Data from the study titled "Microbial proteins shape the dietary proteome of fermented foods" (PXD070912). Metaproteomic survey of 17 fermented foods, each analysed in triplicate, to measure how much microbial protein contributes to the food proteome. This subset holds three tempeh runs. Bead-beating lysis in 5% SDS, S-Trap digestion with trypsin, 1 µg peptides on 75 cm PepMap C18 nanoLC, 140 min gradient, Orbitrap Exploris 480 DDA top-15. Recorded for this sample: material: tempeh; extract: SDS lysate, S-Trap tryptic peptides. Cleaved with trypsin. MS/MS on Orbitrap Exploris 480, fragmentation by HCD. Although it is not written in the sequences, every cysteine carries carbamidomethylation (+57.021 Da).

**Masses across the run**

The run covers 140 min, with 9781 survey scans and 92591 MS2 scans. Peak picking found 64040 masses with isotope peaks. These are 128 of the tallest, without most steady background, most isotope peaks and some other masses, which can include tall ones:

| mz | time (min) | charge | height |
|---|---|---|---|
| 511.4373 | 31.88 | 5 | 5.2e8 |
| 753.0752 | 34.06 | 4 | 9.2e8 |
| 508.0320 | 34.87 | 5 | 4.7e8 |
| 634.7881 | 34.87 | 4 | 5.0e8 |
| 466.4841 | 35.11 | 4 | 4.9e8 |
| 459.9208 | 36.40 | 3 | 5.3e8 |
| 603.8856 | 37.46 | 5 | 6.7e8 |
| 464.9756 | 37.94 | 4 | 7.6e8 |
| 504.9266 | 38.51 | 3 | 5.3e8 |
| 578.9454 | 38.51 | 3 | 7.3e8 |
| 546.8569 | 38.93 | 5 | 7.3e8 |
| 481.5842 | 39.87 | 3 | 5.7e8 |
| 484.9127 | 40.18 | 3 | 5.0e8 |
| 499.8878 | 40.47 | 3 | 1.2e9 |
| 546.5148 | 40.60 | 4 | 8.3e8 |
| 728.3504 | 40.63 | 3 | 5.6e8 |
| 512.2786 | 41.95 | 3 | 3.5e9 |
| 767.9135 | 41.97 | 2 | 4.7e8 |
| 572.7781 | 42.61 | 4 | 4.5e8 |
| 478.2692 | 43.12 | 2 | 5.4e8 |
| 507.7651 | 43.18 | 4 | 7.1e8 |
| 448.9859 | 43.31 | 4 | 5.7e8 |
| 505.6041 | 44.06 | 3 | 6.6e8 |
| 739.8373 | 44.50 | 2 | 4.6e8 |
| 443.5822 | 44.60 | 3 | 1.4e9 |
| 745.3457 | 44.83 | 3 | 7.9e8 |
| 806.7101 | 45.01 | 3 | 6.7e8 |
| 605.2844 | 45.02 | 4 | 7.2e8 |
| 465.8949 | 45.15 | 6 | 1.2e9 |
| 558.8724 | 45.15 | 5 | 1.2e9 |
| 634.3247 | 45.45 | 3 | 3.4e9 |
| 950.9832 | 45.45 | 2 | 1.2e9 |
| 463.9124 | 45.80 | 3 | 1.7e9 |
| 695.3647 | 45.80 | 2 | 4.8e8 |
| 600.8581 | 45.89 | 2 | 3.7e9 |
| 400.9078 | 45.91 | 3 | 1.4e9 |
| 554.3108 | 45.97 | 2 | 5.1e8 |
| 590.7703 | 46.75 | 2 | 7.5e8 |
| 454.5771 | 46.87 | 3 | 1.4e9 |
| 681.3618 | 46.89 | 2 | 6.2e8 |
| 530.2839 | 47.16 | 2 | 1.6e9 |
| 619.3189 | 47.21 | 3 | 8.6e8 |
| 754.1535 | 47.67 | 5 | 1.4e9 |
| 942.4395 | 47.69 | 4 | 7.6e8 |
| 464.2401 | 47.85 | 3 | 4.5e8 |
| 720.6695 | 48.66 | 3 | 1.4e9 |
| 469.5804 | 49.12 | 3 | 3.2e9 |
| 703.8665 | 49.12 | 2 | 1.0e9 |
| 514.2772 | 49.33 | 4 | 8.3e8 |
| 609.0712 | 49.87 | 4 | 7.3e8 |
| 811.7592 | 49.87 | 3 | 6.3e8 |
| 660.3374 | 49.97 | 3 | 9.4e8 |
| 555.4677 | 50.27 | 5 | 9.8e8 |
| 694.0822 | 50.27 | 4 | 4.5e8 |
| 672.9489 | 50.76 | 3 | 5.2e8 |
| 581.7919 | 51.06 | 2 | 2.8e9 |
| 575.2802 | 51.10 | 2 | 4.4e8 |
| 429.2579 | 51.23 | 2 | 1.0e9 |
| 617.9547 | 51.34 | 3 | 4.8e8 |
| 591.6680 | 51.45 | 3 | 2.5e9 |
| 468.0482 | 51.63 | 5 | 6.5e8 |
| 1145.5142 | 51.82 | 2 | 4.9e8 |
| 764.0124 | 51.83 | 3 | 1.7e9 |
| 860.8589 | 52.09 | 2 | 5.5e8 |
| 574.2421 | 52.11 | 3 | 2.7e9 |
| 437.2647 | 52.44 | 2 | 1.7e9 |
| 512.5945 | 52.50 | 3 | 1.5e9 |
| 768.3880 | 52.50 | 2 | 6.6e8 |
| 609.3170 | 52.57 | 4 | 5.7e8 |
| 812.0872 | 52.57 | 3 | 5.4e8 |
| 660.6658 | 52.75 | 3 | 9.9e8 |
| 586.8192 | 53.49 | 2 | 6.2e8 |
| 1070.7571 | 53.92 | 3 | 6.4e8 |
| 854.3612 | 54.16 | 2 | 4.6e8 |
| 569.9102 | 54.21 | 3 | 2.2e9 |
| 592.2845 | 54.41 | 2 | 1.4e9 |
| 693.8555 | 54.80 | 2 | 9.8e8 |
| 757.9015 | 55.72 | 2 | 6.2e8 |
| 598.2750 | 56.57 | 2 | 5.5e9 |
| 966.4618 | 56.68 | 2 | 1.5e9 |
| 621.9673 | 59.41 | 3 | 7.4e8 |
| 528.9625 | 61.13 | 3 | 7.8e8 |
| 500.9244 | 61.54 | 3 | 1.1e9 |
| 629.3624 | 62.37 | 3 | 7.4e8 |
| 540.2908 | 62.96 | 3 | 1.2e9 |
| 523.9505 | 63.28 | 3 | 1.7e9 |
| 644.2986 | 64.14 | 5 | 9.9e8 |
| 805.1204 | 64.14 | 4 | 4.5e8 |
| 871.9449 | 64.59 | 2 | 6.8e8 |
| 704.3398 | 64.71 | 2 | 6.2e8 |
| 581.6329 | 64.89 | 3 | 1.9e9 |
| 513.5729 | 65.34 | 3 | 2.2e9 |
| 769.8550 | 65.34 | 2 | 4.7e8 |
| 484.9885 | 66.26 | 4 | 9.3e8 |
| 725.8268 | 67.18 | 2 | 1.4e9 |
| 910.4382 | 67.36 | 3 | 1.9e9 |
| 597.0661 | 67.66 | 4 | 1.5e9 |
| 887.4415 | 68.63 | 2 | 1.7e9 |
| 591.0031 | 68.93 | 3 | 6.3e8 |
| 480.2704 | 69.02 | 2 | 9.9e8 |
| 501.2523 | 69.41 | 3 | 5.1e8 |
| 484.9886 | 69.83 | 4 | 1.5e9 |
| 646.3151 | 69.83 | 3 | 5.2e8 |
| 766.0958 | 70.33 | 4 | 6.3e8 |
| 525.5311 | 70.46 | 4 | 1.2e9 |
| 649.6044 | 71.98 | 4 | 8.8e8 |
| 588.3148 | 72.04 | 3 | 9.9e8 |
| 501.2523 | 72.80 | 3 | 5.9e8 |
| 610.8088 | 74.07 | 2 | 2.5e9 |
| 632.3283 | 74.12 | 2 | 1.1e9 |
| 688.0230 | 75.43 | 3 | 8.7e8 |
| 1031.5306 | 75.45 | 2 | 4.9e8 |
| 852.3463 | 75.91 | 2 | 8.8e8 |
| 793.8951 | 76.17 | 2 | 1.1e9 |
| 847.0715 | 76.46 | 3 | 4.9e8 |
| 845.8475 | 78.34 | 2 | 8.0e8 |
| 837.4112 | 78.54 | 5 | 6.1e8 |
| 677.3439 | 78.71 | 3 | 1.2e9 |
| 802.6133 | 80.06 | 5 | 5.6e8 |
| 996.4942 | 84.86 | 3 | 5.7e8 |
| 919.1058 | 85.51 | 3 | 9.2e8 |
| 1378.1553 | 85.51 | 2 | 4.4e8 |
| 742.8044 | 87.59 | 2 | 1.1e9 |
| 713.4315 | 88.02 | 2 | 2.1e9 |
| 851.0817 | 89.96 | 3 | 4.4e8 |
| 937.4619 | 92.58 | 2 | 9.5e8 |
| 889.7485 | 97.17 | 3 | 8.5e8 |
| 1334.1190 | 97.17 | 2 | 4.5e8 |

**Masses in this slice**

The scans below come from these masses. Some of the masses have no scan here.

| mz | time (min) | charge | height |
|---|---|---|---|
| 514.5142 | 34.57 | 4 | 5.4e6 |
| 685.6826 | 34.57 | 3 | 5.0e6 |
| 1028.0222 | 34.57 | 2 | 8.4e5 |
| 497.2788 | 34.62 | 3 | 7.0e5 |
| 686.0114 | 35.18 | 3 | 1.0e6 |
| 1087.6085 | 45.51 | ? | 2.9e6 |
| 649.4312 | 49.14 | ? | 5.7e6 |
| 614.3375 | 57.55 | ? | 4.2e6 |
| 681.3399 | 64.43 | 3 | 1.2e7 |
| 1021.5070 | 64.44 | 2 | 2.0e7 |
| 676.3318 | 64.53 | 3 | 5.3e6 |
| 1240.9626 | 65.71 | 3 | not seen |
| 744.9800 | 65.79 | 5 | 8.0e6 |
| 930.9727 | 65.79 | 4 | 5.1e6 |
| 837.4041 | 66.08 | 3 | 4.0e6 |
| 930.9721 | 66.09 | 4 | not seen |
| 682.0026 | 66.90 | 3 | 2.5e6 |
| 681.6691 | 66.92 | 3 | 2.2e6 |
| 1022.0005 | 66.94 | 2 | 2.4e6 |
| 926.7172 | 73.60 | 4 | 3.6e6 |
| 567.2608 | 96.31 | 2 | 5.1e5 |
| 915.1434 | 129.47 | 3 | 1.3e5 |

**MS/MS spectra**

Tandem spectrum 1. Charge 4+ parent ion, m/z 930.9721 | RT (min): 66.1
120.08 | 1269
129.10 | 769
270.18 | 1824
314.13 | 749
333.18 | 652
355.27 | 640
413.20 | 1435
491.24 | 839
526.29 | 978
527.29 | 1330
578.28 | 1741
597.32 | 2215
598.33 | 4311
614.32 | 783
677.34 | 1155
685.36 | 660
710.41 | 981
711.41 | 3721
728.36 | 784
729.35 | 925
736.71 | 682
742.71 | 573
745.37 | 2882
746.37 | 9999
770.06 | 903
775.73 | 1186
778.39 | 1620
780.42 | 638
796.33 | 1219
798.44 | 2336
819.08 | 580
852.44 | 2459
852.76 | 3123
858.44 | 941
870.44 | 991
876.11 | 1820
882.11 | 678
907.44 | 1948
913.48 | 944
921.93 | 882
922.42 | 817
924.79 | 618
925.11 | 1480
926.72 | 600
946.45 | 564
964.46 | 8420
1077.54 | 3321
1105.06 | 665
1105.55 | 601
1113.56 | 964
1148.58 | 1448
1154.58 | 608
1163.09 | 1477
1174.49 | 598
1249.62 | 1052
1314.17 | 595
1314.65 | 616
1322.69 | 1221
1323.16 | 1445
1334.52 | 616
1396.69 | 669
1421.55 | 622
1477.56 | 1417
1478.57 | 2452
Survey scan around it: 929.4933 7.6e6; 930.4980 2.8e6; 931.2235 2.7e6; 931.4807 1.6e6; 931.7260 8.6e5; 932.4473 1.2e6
Putative peptide: QYAQKPKPSEGNPQKEGTGSIVFTAIGETVSSAGEK
Conf.: probable
Close rivals: nothing close
Ions assigned: F immonium at 120.08 | y(1)-H2O at 129.10 | internal PSE at 314.13 | y(3) at 333.18 | y(5) at 491.24 | y(6) at 578.28 | y(7) at 677.34 | b(21) 3+ at 742.71 | b(22) 3+ at 775.73 | y(8) at 778.39 | b(24) 3+ at 858.44 | b(25) 3+ at 882.11 | y(9) at 907.44 | precursor-NH3 4+ at 926.72 | y(10)-H2O at 946.45 | y(10) at 964.46 | y(11) at 1077.54 | b(21) 2+ at 1113.56 | y(12) at 1148.58 | b(22)-NH3 2+ at 1154.58 | b(22) 2+ at 1163.09 | y(13) at 1249.62 | b(25)-NH3 2+ at 1314.17 | y(14) at 1396.69

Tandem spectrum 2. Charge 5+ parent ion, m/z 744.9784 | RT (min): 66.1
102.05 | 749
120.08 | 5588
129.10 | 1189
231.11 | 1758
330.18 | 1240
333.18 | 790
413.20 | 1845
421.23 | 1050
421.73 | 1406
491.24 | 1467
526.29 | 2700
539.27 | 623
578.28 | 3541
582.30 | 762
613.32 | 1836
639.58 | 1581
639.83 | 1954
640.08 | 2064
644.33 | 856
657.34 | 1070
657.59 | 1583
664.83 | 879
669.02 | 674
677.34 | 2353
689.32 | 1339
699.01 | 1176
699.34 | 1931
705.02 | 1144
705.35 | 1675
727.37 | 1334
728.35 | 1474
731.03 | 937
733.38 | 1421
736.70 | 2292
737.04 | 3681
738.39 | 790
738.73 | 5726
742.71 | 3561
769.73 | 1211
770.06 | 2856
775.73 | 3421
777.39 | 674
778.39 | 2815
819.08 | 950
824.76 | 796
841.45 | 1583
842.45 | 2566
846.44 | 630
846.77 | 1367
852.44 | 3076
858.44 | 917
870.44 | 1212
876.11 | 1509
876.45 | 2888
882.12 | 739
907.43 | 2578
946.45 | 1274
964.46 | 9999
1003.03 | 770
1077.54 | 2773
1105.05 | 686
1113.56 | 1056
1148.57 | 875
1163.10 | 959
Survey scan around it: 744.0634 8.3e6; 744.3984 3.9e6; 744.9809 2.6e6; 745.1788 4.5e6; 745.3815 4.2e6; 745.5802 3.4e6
The same neutral mass as scan 1, at another charge and at about the same time. Shared peaks include scan 1's y(5), y(6), y(7), y(8), y(9), y(10), y(11) and y(12).
Putative peptide: QYAQKPKPSEGNPQKEGTGSIVFTAIGETVSSAGEK
Conf.: probable
Close rivals: nothing close
Ions assigned: E immonium at 102.05 | F immonium at 120.08 | y(1)-H2O at 129.10 | y(3) at 333.18 | y(5) at 491.24 | y(11) 2+ at 539.27 | y(6) at 578.28 | b(12) 2+ at 664.83 | y(7) at 677.34 | b(6)-NH3 at 699.34 | b(20) 3+ at 705.02 | b(20) 3+ 13C at 705.35 | b(21) 3+ at 742.71 | b(22) 3+ at 775.73 | b(14) 2+ at 777.39 | y(8) at 778.39 | b(24) 3+ at 858.44 | b(25) 3+ at 882.12 | y(9) at 907.43 | y(10)-H2O at 946.45 | y(10) at 964.46 | y(11) at 1077.54 | b(21)-NH3 2+ at 1105.05 | b(21) 2+ at 1113.56 | y(12) at 1148.57 | b(22) 2+ at 1163.10

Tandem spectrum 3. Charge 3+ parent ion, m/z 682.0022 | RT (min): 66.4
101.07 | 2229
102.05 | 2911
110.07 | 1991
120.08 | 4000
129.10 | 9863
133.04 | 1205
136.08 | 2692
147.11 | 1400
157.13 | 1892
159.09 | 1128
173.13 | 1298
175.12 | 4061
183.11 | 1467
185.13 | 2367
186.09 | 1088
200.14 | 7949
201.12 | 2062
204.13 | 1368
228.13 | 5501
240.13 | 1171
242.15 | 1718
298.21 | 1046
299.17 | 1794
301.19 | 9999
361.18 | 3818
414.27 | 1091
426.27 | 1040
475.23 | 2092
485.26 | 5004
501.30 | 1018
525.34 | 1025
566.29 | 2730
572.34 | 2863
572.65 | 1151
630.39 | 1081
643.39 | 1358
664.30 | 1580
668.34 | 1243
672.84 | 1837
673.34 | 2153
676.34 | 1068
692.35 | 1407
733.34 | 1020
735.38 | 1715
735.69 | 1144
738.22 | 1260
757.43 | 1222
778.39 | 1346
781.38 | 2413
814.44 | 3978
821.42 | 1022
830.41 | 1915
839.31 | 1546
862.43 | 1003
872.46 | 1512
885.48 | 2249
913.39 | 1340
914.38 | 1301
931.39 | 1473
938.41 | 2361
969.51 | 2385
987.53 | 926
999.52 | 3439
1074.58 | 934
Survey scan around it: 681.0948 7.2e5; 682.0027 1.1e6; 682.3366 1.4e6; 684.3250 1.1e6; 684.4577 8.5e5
Putative peptide: NLAN[+0.9840]NMGQSLNAGNAASLPGK via the M+1 peak
Conf.: likely
Close rivals: NLANNMGQ[+0.9840]SLNAGNAASLPGK via the M+1 peak [unlikely]
Ions assigned for the first candidate: Q immonium at 101.07 | y(1)-H2O at 129.10 | y(1) at 147.11 | a(2) at 200.14 | y(2) at 204.13 | b(2) at 228.13 | y(5)-H2O 2+ at 242.15 | b(3) at 299.17 | y(3) at 301.19 | y(4) at 414.27 | y(5) at 501.30 | y(6) at 572.34 | y(7) at 643.39 | y(8) at 757.43 | y(9) at 814.44 | y(10) at 885.48 | b(9)-H2O at 913.39 | b(9)-NH3 at 914.38 | b(9) at 931.39 | y(11) at 999.52

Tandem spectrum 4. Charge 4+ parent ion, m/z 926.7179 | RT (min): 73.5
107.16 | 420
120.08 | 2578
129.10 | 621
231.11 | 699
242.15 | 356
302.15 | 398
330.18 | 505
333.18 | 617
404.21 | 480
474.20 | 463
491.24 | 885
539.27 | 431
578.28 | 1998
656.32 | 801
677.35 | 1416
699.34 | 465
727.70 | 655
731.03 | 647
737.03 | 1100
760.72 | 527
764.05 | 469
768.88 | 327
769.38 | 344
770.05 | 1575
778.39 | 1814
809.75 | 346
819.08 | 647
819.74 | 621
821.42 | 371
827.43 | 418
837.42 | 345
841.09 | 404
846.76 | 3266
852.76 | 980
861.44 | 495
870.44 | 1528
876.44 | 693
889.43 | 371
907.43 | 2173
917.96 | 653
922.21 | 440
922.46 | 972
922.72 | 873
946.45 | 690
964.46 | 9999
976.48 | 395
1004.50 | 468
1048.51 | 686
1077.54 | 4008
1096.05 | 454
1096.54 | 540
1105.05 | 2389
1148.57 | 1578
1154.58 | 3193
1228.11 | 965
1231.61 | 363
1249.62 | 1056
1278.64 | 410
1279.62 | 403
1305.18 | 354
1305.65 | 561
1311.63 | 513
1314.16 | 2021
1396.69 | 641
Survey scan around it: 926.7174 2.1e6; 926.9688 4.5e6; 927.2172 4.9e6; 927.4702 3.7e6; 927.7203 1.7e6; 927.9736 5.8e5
Relative to scan 2, the neutral mass is about 17.01 Da lighter. Recurring here: scan 2's y(6), y(7), y(8), y(9), y(10), y(11), y(11) 2+ and y(12). Shifted by that mass, divided by the ion's charge: that scan's b(12) 2+ to 656.32, b(14) 2+ to 768.88, b(21) 2+ to 1105.05, b(21) 3+ to 737.03, b(22) 2+ to 1154.58.
Putative peptide: [-17.0265]-QYAQKPKPSEGNPQKEGTGSIVFTAIGETVSSAGEK
Conf.: confident
Close rivals: nothing close
Ions assigned: F immonium at 120.08 | y(1)-H2O at 129.10 | internal AIG at 242.15 | y(3) at 333.18 | y(4) at 404.21 | b(4) at 474.20 | y(5) at 491.24 | y(11) 2+ at 539.27 | y(6) at 578.28 | b(12) 2+ at 656.32 | y(7) at 677.35 | b(6) at 699.34 | b(21) 3+ at 737.03 | b(14) 2+ at 768.88 | b(14) 2+ 13C at 769.38 | b(22) 3+ at 770.05 | y(8) at 778.39 | b(23) 3+ at 819.08 | b(7) at 827.43 | b(24) 3+ at 852.76 | b(25) 3+ at 876.44 | y(9) at 907.43 | precursor-H2O 4+ at 922.21 | precursor-NH3 4+ at 922.46 | precursor-NH3 4+ 13C at 922.72 | y(10)-H2O at 946.45 | y(10) at 964.46 | b(18) 2+ at 976.48 | b(20) 2+ at 1048.51 | y(11) at 1077.54 | b(21)-NH3 2+ at 1096.54 | b(21) 2+ at 1105.05 | y(12) at 1148.57 | b(22) 2+ at 1154.58 | b(23) 2+ at 1228.11 | y(13)-H2O at 1231.61 | y(13) at 1249.62 | b(24) 2+ at 1278.64 | b(25)-NH3 2+ at 1305.65 | b(12) at 1311.63 | b(25) 2+ at 1314.16 | y(14) at 1396.69

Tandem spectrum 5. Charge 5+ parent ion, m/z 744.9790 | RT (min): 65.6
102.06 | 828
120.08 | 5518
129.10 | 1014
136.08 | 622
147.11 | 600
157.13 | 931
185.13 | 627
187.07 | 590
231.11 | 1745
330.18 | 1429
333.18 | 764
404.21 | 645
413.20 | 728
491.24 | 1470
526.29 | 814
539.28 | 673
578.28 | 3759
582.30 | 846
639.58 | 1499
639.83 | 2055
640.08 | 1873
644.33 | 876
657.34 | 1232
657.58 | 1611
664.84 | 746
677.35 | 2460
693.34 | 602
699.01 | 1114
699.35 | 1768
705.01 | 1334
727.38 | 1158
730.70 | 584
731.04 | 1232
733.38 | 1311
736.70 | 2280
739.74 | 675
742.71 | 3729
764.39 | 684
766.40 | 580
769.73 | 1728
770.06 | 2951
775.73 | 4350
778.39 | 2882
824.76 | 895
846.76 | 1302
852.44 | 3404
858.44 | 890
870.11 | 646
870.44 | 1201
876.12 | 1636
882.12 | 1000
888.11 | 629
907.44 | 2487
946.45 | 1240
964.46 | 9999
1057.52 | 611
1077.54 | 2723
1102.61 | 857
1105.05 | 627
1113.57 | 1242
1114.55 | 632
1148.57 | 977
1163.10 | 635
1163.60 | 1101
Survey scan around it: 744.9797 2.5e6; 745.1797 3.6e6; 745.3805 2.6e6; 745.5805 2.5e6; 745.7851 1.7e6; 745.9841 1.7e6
The same neutral mass as scan 1, at another charge and at about the same time. Recurring here: that scan's y(5), y(6), y(7), y(8), y(9), y(10), y(11) and y(12).
Putative peptide: QYAQKPKPSEGNPQKEGTGSIVFTAIGETVSSAGEK
Conf.: probable
Close rivals: nothing close
Ions assigned: E immonium at 102.06 | F immonium at 120.08 | y(1)-H2O at 129.10 | Y immonium at 136.08 | y(1) at 147.11 | internal AI-CO at 157.13 | internal AI at 185.13 | internal EG at 187.07 | y(3) at 333.18 | y(4) at 404.21 | y(5) at 491.24 | y(11) 2+ at 539.28 | y(6) at 578.28 | b(12) 2+ at 664.84 | y(7) at 677.35 | b(6)-NH3 at 699.35 | b(20) 3+ at 705.01 | b(21) 3+ at 742.71 | b(22) 3+ at 775.73 | y(8) at 778.39 | b(23) 3+ at 824.76 | b(24) 3+ at 858.44 | b(25) 3+ at 882.12 | y(9) at 907.44 | y(10)-H2O at 946.45 | y(10) at 964.46 | y(11) at 1077.54 | b(21)-NH3 2+ at 1105.05 | b(21) 2+ at 1113.57 | y(12) at 1148.57 | b(22) 2+ at 1163.10 | b(22) 2+ 13C at 1163.60

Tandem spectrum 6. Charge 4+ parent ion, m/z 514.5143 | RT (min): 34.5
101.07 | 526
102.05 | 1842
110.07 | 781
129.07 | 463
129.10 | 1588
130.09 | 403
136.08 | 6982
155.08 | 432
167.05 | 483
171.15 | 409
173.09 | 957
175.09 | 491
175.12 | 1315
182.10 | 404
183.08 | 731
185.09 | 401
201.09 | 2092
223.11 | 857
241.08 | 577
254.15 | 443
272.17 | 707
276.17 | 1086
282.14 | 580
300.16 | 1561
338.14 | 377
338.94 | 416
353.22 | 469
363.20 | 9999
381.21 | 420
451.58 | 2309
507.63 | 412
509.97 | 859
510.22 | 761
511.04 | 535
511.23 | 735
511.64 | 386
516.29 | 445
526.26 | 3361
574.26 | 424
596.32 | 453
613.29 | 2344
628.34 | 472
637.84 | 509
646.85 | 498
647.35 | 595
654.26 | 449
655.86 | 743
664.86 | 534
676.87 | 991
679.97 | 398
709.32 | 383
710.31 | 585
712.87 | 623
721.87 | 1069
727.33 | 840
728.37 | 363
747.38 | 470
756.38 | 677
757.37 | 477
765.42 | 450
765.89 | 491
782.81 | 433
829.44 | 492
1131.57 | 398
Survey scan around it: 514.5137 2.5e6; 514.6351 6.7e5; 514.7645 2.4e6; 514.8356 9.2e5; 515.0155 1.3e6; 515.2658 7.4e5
Putative peptide: EAVVGKKEPSTTTNSYSTR
Conf.: probable
Close rivals: nothing close
Ions assigned: a(1) at 102.05 | Y immonium at 136.08 | a(2) at 173.09 | y(1) at 175.12 | y(3) 2+ at 182.10 | b(2)-H2O at 183.08 | internal PS at 185.09 | b(2) at 201.09 | y(2) at 276.17 | b(3) at 300.16 | y(3) at 363.20 | b(4)-H2O at 381.21 | y(4) at 526.26 | y(5) at 613.29 | b(13)-H2O 2+ at 655.86 | b(13) 2+ at 664.86 | y(6)-H2O at 709.32 | y(6)-NH3 at 710.31 | b(14)-H2O 2+ at 712.87 | b(14) 2+ at 721.87 | y(6) at 727.33 | b(15)-H2O 2+ at 756.38

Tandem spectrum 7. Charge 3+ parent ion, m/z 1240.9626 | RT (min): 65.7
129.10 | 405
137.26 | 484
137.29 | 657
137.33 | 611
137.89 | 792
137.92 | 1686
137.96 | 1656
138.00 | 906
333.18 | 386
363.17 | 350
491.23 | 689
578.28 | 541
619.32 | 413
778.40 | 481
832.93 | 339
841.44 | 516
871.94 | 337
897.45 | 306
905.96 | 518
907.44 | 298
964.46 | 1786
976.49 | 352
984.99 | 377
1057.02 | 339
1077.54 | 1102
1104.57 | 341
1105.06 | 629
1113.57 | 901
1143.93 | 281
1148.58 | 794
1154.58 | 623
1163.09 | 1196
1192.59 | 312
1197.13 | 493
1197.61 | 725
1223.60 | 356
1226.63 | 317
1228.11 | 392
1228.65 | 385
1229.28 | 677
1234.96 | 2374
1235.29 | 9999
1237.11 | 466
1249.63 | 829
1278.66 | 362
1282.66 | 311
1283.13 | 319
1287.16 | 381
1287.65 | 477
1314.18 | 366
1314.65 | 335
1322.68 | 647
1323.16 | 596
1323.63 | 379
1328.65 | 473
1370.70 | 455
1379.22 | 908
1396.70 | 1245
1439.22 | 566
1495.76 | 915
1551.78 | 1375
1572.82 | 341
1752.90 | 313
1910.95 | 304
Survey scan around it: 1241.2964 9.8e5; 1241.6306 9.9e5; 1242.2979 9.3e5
Same neutral mass as scan 1, in a different charge state and at about the same time. Shared peaks include that scan's y(6), y(8), y(9), y(10), y(11), y(12), y(13) and y(14).
Putative peptide: QYAQKPKPSEGNPQKEGTGSIVFTAIGETVSSAGEK
Conf.: confident
Close rivals: nothing close
Ions assigned: y(1)-H2O at 129.10 | y(3) at 333.18 | b(3) at 363.17 | b(4) at 491.23 | y(6) at 578.28 | b(5) at 619.32 | y(8) at 778.40 | b(15)-NH3 2+ at 832.93 | b(15) 2+ at 841.44 | b(16)-NH3 2+ at 897.45 | b(16) 2+ at 905.96 | y(9) at 907.44 | y(10) at 964.46 | b(18)-NH3 2+ at 976.49 | b(18) 2+ at 984.99 | b(20) 2+ at 1057.02 | y(11) at 1077.54 | b(21)-H2O 2+ at 1104.57 | b(21)-NH3 2+ at 1105.06 | b(21) 2+ at 1113.57 | y(34) 3+ at 1143.93 | y(12) at 1148.58 | b(22)-NH3 2+ at 1154.58 | b(22) 2+ at 1163.09 | y(24) 2+ at 1197.13 | b(11)-NH3 at 1197.61 | b(23)-NH3 2+ at 1228.11 | precursor-H2O 3+ at 1234.96 | precursor-NH3 3+ at 1235.29 | y(13) at 1249.63 | b(24)-NH3 2+ at 1278.66 | y(26) 2+ at 1282.66 | b(24) 2+ at 1287.16 | b(25)-NH3 2+ at 1314.18 | b(25) 2+ at 1322.68 | b(12) at 1328.65 | b(26)-NH3 2+ at 1370.70 | b(26) 2+ at 1379.22 | y(14) at 1396.70 | y(29) 2+ at 1439.22 | y(15) at 1495.76 | y(31) 2+ at 1551.78 | y(18) at 1752.90 | y(20) at 1910.95

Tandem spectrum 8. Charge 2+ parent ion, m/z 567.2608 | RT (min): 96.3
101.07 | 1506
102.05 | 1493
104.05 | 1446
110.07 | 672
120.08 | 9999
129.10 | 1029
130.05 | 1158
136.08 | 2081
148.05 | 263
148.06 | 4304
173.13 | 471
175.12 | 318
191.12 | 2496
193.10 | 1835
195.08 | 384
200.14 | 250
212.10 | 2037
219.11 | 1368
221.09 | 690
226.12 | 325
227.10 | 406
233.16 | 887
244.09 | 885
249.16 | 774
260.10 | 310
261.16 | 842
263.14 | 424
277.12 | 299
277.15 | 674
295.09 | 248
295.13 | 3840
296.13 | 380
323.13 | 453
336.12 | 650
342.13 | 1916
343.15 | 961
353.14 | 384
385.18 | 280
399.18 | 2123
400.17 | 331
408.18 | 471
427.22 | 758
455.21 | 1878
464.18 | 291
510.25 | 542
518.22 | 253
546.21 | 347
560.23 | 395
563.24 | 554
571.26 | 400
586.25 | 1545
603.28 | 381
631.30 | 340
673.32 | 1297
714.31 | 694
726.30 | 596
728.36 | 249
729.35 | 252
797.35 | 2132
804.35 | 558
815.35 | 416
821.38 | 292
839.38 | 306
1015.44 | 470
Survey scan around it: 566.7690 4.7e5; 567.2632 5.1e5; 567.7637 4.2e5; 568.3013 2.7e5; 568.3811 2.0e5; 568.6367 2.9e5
Putative peptide: GYDQVYLFE
Conf.: confident
Close rivals: nothing close
Ions assigned: Q immonium at 101.07 | E immonium at 102.05 | F immonium at 120.08 | y(1)-H2O at 130.05 | Y immonium at 136.08 | y(1) at 148.06 | a(2) at 193.10 | b(2) at 221.09 | internal LF-CO at 233.16 | internal DQ at 244.09 | internal YL-CO at 249.16 | internal LF at 261.16 | internal VY at 263.14 | y(2)-H2O at 277.12 | internal YL at 277.15 | y(2) at 295.13 | b(3) at 336.12 | b(4) at 464.18 | b(5)-NH3 at 546.21 | b(5) at 563.24 | b(6) at 726.30 | b(7)-H2O at 821.38 | b(7) at 839.38

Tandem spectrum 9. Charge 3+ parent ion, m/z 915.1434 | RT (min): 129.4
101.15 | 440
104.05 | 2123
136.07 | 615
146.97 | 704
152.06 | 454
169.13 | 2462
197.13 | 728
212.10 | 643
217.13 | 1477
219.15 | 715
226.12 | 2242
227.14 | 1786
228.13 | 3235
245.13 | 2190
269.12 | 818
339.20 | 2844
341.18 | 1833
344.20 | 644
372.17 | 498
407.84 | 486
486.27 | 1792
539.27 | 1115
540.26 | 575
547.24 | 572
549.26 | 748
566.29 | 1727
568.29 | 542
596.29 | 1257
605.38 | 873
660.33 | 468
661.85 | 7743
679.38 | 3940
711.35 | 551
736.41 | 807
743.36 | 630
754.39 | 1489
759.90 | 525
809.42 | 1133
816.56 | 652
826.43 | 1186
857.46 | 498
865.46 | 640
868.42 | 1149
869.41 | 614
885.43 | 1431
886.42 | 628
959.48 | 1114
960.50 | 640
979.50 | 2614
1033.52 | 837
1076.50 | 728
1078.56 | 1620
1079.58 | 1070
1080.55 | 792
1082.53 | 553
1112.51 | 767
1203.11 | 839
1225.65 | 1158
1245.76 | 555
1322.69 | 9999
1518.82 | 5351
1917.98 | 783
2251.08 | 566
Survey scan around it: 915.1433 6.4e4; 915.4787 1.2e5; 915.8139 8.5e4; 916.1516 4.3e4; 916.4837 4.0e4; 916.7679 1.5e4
Putative peptide: [+42.0106]-ALNPQLFPNGMPVPFVNEMFVLAR
Conf.: confident
Close rivals: nothing close
Ions assigned: M immonium at 104.05 | internal PV-CO at 169.13 | internal PV at 197.13 | internal NP at 212.10 | internal FP-CO at 217.13 | internal PQ at 226.12 | b(2) at 227.14 | internal LN at 228.13 | internal FP at 245.13 | internal PNG at 269.12 | internal PQL at 339.20 | b(3) at 341.18 | internal PQLF at 486.27 | b(5)-NH3 at 549.26 | b(5) at 566.29 | internal PNGMPV at 596.29 | y(5) at 605.38 | y(11) 2+ at 661.85 | b(6) at 679.38 | y(6) at 736.41 | y(13) 2+ at 759.90 | b(7)-NH3 at 809.42 | b(7) at 826.43 | y(7) at 865.46 | y(17) 2+ at 959.48 | y(8) at 979.50 | y(9) at 1078.56 | y(19)-H2O 2+ at 1080.55 | y(10) at 1225.65 | y(11) at 1322.69 | y(13) at 1518.82 | y(17) at 1917.98

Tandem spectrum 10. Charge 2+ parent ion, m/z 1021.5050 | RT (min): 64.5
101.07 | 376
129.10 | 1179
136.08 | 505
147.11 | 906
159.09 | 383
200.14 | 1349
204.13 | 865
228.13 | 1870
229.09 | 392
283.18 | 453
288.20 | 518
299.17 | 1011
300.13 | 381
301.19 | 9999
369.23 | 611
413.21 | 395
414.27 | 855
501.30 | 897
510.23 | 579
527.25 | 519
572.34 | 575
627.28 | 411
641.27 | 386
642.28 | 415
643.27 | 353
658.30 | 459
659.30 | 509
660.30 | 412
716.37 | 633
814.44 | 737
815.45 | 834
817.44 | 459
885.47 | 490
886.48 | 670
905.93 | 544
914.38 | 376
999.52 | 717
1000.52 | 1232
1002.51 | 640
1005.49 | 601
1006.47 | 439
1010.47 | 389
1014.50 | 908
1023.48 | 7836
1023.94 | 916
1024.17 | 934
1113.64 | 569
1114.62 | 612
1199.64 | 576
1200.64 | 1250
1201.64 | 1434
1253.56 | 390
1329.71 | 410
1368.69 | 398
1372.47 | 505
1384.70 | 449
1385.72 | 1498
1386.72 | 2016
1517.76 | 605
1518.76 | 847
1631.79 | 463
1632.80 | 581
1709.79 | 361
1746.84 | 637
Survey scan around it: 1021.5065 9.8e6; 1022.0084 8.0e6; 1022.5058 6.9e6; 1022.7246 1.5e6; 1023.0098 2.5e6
Putative peptide: NLANNMGQSLNAGNAASLPGK
Conf.: confident
Close rivals: nothing close
Ions assigned: Q immonium at 101.07 | y(1)-H2O at 129.10 | y(1) at 147.11 | a(2) at 200.14 | y(2) at 204.13 | b(2) at 228.13 | y(3)-H2O at 283.18 | b(3) at 299.17 | internal ANN at 300.13 | y(3) at 301.19 | b(4) at 413.21 | y(4) at 414.27 | y(5) at 501.30 | b(5)-NH3 at 510.23 | b(5) at 527.25 | y(6) at 572.34 | b(6)-NH3 at 641.27 | b(6) at 658.30 | y(9) at 814.44 | y(10) at 885.47 | y(11) at 999.52 | y(13) at 1199.64 | y(15) at 1384.70

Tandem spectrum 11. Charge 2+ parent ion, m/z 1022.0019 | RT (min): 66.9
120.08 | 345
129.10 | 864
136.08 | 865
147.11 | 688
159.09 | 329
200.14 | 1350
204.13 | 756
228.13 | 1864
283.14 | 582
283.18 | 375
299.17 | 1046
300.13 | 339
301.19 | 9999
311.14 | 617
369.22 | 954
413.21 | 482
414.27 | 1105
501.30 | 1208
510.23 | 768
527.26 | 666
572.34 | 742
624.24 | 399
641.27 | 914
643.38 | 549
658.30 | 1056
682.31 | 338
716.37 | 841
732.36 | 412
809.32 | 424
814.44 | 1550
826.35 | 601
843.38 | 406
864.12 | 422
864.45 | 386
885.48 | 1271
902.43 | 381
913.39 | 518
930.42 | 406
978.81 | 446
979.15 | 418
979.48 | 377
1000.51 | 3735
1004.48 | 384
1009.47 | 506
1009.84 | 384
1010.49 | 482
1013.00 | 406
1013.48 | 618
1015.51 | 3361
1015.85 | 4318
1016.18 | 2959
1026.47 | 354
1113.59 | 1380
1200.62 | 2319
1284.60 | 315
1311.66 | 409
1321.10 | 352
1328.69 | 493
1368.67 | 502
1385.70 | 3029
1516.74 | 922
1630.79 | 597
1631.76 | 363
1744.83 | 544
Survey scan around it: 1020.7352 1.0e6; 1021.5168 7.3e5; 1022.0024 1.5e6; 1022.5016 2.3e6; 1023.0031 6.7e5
Against scan 10, the neutral mass is about 0.99 Da heavier. Shared peaks include that scan's y(1), y(2), y(3), y(4), y(5), y(6), y(9) and y(10). Shifted by that mass: scan 10's y(11) to 1000.51, y(13) to 1200.62, y(15) to 1385.70.
Putative peptide: NLANNMGQSLN[+0.9840]AGNAASLPGK
Conf.: confident
Close rivals: nothing close
Ions assigned: y(1)-H2O at 129.10 | y(1) at 147.11 | a(2) at 200.14 | y(2) at 204.13 | b(2) at 228.13 | y(3)-H2O at 283.18 | b(3) at 299.17 | internal ANN at 300.13 | y(3) at 301.19 | b(4) at 413.21 | y(4) at 414.27 | y(5) at 501.30 | b(5)-NH3 at 510.23 | b(5) at 527.26 | y(6) at 572.34 | b(6)-NH3 at 641.27 | y(7) at 643.38 | b(6) at 658.30 | y(9) at 814.44 | b(8)-NH3 at 826.35 | b(8) at 843.38 | y(10) at 885.48 | b(9)-NH3 at 913.39 | y(11) at 1000.51 | precursor-H2O 2+ at 1013.00 | precursor-NH3 2+ at 1013.48 | b(10)-NH3 at 1026.47 | y(12) at 1113.59 | y(13) at 1200.62 | y(14)-NH3 at 1311.66 | y(14) at 1328.69 | y(15)-NH3 at 1368.67 | y(15) at 1385.70 | y(16) at 1516.74 | y(17) at 1630.79 | y(18) at 1744.83

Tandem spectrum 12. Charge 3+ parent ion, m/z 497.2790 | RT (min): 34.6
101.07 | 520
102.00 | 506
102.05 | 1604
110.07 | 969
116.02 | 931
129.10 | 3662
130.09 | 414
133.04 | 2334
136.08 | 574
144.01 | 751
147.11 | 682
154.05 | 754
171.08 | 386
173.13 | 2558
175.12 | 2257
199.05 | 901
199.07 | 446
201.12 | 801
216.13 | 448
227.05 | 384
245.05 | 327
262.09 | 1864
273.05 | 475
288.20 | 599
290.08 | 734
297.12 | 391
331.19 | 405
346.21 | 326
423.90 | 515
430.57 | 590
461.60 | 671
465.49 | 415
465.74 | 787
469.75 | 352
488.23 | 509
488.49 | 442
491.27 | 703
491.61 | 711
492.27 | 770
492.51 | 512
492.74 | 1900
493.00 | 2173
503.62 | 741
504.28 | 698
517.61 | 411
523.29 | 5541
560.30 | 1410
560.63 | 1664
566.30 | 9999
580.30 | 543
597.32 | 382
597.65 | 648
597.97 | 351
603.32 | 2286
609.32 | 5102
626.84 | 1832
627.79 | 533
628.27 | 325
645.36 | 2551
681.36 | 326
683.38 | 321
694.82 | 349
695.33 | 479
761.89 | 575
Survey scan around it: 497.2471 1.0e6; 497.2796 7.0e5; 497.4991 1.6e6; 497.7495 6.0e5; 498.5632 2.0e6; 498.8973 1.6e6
Putative peptide: TVSKEEASAIKAAGK
Conf.: possible
Close rivals: nothing close
Ions assigned: E immonium at 102.05 | y(1)-H2O at 129.10 | y(1)-NH3 at 130.09 | y(1) at 147.11 | a(2) at 173.13 | b(2) at 201.12 | y(4) at 346.21 | y(13) 3+ at 430.57 | precursor-H2O 3+ at 491.27 | precursor-NH3 3+ at 491.61 | y(13) 2+ at 645.36

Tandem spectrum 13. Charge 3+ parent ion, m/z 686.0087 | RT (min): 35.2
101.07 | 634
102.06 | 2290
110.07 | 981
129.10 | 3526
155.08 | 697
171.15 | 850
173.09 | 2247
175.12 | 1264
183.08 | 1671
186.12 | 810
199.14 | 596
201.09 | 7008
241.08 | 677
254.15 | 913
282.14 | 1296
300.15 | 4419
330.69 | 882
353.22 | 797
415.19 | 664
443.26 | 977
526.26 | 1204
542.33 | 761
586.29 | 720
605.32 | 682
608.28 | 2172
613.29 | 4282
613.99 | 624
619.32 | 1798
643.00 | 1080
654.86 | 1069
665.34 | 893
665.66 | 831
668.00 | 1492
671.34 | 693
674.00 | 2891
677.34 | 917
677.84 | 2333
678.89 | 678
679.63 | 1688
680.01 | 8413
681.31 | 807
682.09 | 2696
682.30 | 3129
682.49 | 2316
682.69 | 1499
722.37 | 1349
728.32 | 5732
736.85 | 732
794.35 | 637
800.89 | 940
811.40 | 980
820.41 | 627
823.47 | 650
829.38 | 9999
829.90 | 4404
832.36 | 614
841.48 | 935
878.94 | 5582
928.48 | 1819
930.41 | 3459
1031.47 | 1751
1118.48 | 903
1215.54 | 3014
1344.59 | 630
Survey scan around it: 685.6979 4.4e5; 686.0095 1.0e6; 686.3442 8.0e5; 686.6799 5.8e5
Compared with scan 6, this peptide measures about 0.98 Da heavier. Shared peaks include scan 6's b(2), b(3), y(1), y(4) and y(5). Shifted by that mass, divided by the ion's charge: scan 6's b(14) 2+ to 722.37, y(6) to 728.32.
Putative peptide: EAVVGKKEPSTTTN[+0.9840]SYSTR
Conf.: confident
Close rivals: nothing close
Ions assigned: a(1) at 102.06 | internal VV-CO at 171.15 | a(2) at 173.09 | y(1) at 175.12 | b(2)-H2O at 183.08 | internal GK at 186.12 | internal VV at 199.14 | b(2) at 201.09 | b(3)-H2O at 282.14 | b(3) at 300.15 | y(7) 2+ at 415.19 | internal GKKE at 443.26 | y(4) at 526.26 | y(16) 3+ at 586.29 | b(12)-H2O 2+ at 605.32 | y(11) 2+ at 608.28 | y(5) at 613.29 | y(17) 3+ at 619.32 | y(18) 3+ at 643.00 | precursor-H2O 3+ at 680.01 | b(14) 2+ at 722.37 | y(6) at 728.32 | y(13) 2+ at 736.85 | y(14) 2+ at 800.89 | y(15)-H2O 2+ at 820.41 | b(8)-H2O at 823.47 | y(7) at 829.38 | b(8) at 841.48 | y(16) 2+ at 878.94 | y(17) 2+ at 928.48 | y(8) at 930.41 | y(9) at 1031.47 | y(10) at 1118.48 | y(11) at 1215.54 | y(12) at 1344.59

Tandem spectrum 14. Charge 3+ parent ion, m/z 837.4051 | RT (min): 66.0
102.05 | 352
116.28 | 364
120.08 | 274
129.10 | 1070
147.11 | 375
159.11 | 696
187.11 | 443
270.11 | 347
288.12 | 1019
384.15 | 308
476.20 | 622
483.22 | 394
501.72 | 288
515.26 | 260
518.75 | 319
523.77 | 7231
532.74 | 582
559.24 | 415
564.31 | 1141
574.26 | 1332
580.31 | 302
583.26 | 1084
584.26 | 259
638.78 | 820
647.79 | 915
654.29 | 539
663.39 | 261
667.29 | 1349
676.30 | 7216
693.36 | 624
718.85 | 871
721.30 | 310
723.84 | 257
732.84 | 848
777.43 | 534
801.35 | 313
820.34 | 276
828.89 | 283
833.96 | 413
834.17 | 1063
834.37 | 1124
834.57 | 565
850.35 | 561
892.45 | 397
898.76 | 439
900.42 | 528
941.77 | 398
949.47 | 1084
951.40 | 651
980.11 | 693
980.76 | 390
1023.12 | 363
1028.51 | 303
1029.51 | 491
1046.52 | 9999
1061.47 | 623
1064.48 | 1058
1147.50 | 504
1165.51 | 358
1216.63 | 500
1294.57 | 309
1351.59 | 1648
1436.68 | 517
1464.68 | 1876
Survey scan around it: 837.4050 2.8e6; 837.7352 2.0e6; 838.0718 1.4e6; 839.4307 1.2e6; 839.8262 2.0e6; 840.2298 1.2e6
Putative peptide: SVEM[+15.9949]HHEALTEALPGDNVGFNVK
Conf.: probable
Close rivals: nothing close
Ions assigned: E immonium at 102.05 | F immonium at 120.08 | y(1)-H2O at 129.10 | y(1) at 147.11 | a(2) at 159.11 | b(2) at 187.11 | internal PGD at 270.11 | internal PGDN at 384.15 | internal PGDNV at 483.22 | y(10)-NH3 2+ at 515.26 | y(10) 2+ at 523.77 | y(5) at 564.31 | y(11) 2+ at 580.31 | b(12)-H2O 2+ at 667.29 | b(12) 2+ at 676.30 | b(13)-H2O 2+ at 723.84 | b(13) 2+ at 732.84 | y(7) at 777.43 | y(8) at 892.45 | y(9) at 949.47 | y(10)-H2O at 1028.51 | y(10)-NH3 at 1029.51 | y(10) at 1046.52 | b(12) at 1351.59 | a(13) at 1436.68 | b(13) at 1464.68

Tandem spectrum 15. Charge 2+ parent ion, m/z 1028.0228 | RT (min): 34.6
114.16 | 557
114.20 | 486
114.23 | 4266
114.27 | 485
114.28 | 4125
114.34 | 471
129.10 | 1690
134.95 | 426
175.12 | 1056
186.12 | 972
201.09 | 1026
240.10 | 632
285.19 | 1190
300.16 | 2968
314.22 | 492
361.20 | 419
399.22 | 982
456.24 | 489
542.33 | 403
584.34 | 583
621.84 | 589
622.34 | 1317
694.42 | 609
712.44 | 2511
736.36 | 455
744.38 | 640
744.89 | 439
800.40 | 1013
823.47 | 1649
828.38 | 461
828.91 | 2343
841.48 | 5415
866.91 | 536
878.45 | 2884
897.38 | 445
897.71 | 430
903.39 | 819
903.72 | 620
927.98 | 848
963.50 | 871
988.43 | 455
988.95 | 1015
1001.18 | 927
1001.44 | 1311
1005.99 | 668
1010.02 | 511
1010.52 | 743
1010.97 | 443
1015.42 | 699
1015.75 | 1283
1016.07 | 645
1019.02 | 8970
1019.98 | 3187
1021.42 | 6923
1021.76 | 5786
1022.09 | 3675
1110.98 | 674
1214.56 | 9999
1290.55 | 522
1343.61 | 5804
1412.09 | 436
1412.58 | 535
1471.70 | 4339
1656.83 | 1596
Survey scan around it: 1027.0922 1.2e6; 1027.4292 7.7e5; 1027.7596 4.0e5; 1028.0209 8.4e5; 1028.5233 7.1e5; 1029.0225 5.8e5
Same neutral mass as scan 6, in a different charge state and at about the same time. Recurring here: that scan's b(2), b(3) and y(1).
Putative peptide: EAVVGKKEPSTTTNSYSTR
Conf.: confident
Close rivals: nothing close
Ions assigned: y(1) at 175.12 | internal GK at 186.12 | b(2) at 201.09 | internal VGK at 285.19 | b(3) at 300.16 | internal GKK at 314.22 | b(4) at 399.22 | b(5) at 456.24 | b(6) at 584.34 | b(7)-H2O at 694.42 | b(7) at 712.44 | y(13) 2+ at 736.36 | y(14) 2+ at 800.40 | b(8)-H2O at 823.47 | y(7) at 828.38 | y(15) 2+ at 828.91 | b(8) at 841.48 | y(16) 2+ at 878.45 | y(17) 2+ at 927.98 | y(18) 2+ at 963.50 | precursor-H2O 2+ at 1019.02 | y(11) at 1214.56 | y(12) at 1343.61 | y(13) at 1471.70 | y(15) at 1656.83

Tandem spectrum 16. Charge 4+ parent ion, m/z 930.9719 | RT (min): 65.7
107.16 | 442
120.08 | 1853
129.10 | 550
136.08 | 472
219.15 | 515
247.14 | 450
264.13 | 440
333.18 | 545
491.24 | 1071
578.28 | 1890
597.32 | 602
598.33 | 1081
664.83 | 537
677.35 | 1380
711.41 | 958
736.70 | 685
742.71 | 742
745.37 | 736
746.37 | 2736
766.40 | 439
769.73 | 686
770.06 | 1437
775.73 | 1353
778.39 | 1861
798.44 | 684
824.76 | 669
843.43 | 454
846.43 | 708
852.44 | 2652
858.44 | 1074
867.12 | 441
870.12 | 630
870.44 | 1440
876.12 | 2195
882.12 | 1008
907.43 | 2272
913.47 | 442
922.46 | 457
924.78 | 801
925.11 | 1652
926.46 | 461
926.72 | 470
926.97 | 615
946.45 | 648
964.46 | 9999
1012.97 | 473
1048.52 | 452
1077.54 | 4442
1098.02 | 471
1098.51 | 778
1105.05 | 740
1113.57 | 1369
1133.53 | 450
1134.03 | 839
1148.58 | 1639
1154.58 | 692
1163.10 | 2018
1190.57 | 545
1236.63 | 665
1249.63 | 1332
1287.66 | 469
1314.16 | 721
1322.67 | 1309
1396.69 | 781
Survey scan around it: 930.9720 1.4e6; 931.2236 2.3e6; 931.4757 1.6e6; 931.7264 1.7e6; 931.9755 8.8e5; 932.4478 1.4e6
Same neutral mass as scan 5, in a different charge state and at about the same time. Recurring here: scan 5's y(5), y(6), y(7), y(8), y(9), y(10), y(11) and y(12).
Putative peptide: QYAQKPKPSEGNPQKEGTGSIVFTAIGETVSSAGEK
Conf.: probable
Close rivals: nothing close
Ions assigned: F immonium at 120.08 | y(1)-H2O at 129.10 | Y immonium at 136.08 | internal VF-CO at 219.15 | internal VF at 247.14 | a(2) at 264.13 | y(3) at 333.18 | y(5) at 491.24 | y(6) at 578.28 | b(12) 2+ at 664.83 | y(7) at 677.35 | b(21) 3+ at 742.71 | b(22) 3+ at 775.73 | y(8) at 778.39 | b(23) 3+ at 824.76 | b(24) 3+ at 858.44 | b(25) 3+ at 882.12 | y(9) at 907.43 | precursor-NH3 4+ at 926.72 | precursor-NH3 4+ 13C at 926.97 | y(10)-H2O at 946.45 | y(10) at 964.46 | y(11) at 1077.54 | b(21)-NH3 2+ at 1105.05 | b(21) 2+ at 1113.57 | y(12) at 1148.58 | b(22)-NH3 2+ at 1154.58 | b(22) 2+ at 1163.10 | b(23) 2+ at 1236.63 | y(13) at 1249.63 | b(25)-NH3 2+ at 1314.16 | b(25) 2+ at 1322.67 | y(14) at 1396.69

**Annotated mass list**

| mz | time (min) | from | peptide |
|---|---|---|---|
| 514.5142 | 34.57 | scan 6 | EAVVGKKEPSTTTNSYSTR |
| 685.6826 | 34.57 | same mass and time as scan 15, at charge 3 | EAVVGKKEPSTTTNSYSTR |
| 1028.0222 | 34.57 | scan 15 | EAVVGKKEPSTTTNSYSTR |
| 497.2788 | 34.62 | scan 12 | TVSKEEASAIKAAGK (uncertain) |
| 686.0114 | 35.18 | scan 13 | EAVVGKKEPSTTTN[+0.9840]SYSTR |
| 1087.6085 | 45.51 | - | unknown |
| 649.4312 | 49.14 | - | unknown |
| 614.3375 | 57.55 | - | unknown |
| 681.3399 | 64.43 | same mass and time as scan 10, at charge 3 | NLANNMGQSLNAGNAASLPGK |
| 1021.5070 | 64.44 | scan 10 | NLANNMGQSLNAGNAASLPGK |
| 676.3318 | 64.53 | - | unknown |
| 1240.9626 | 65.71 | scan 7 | QYAQKPKPSEGNPQKEGTGSIVFTAIGETVSSAGEK |
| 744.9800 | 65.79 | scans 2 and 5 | QYAQKPKPSEGNPQKEGTGSIVFTAIGETVSSAGEK |
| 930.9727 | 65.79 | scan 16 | QYAQKPKPSEGNPQKEGTGSIVFTAIGETVSSAGEK |
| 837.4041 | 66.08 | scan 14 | SVEM[+15.9949]HHEALTEALPGDNVGFNVK |
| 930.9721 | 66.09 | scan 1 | QYAQKPKPSEGNPQKEGTGSIVFTAIGETVSSAGEK |
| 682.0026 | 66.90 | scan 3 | NLAN[+0.9840]NMGQSLNAGNAASLPGK via the M+1 peak (uncertain) |
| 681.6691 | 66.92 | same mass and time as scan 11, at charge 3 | NLANNMGQSLN[+0.9840]AGNAASLPGK |
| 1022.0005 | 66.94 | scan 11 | NLANNMGQSLN[+0.9840]AGNAASLPGK |
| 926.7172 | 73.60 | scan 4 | [-17.0265]-QYAQKPKPSEGNPQKEGTGSIVFTAIGETVSSAGEK |
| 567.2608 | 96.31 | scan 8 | GYDQVYLFE |
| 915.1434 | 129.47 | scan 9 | [+42.0106]-ALNPQLFPNGMPVPFVNEMFVLAR |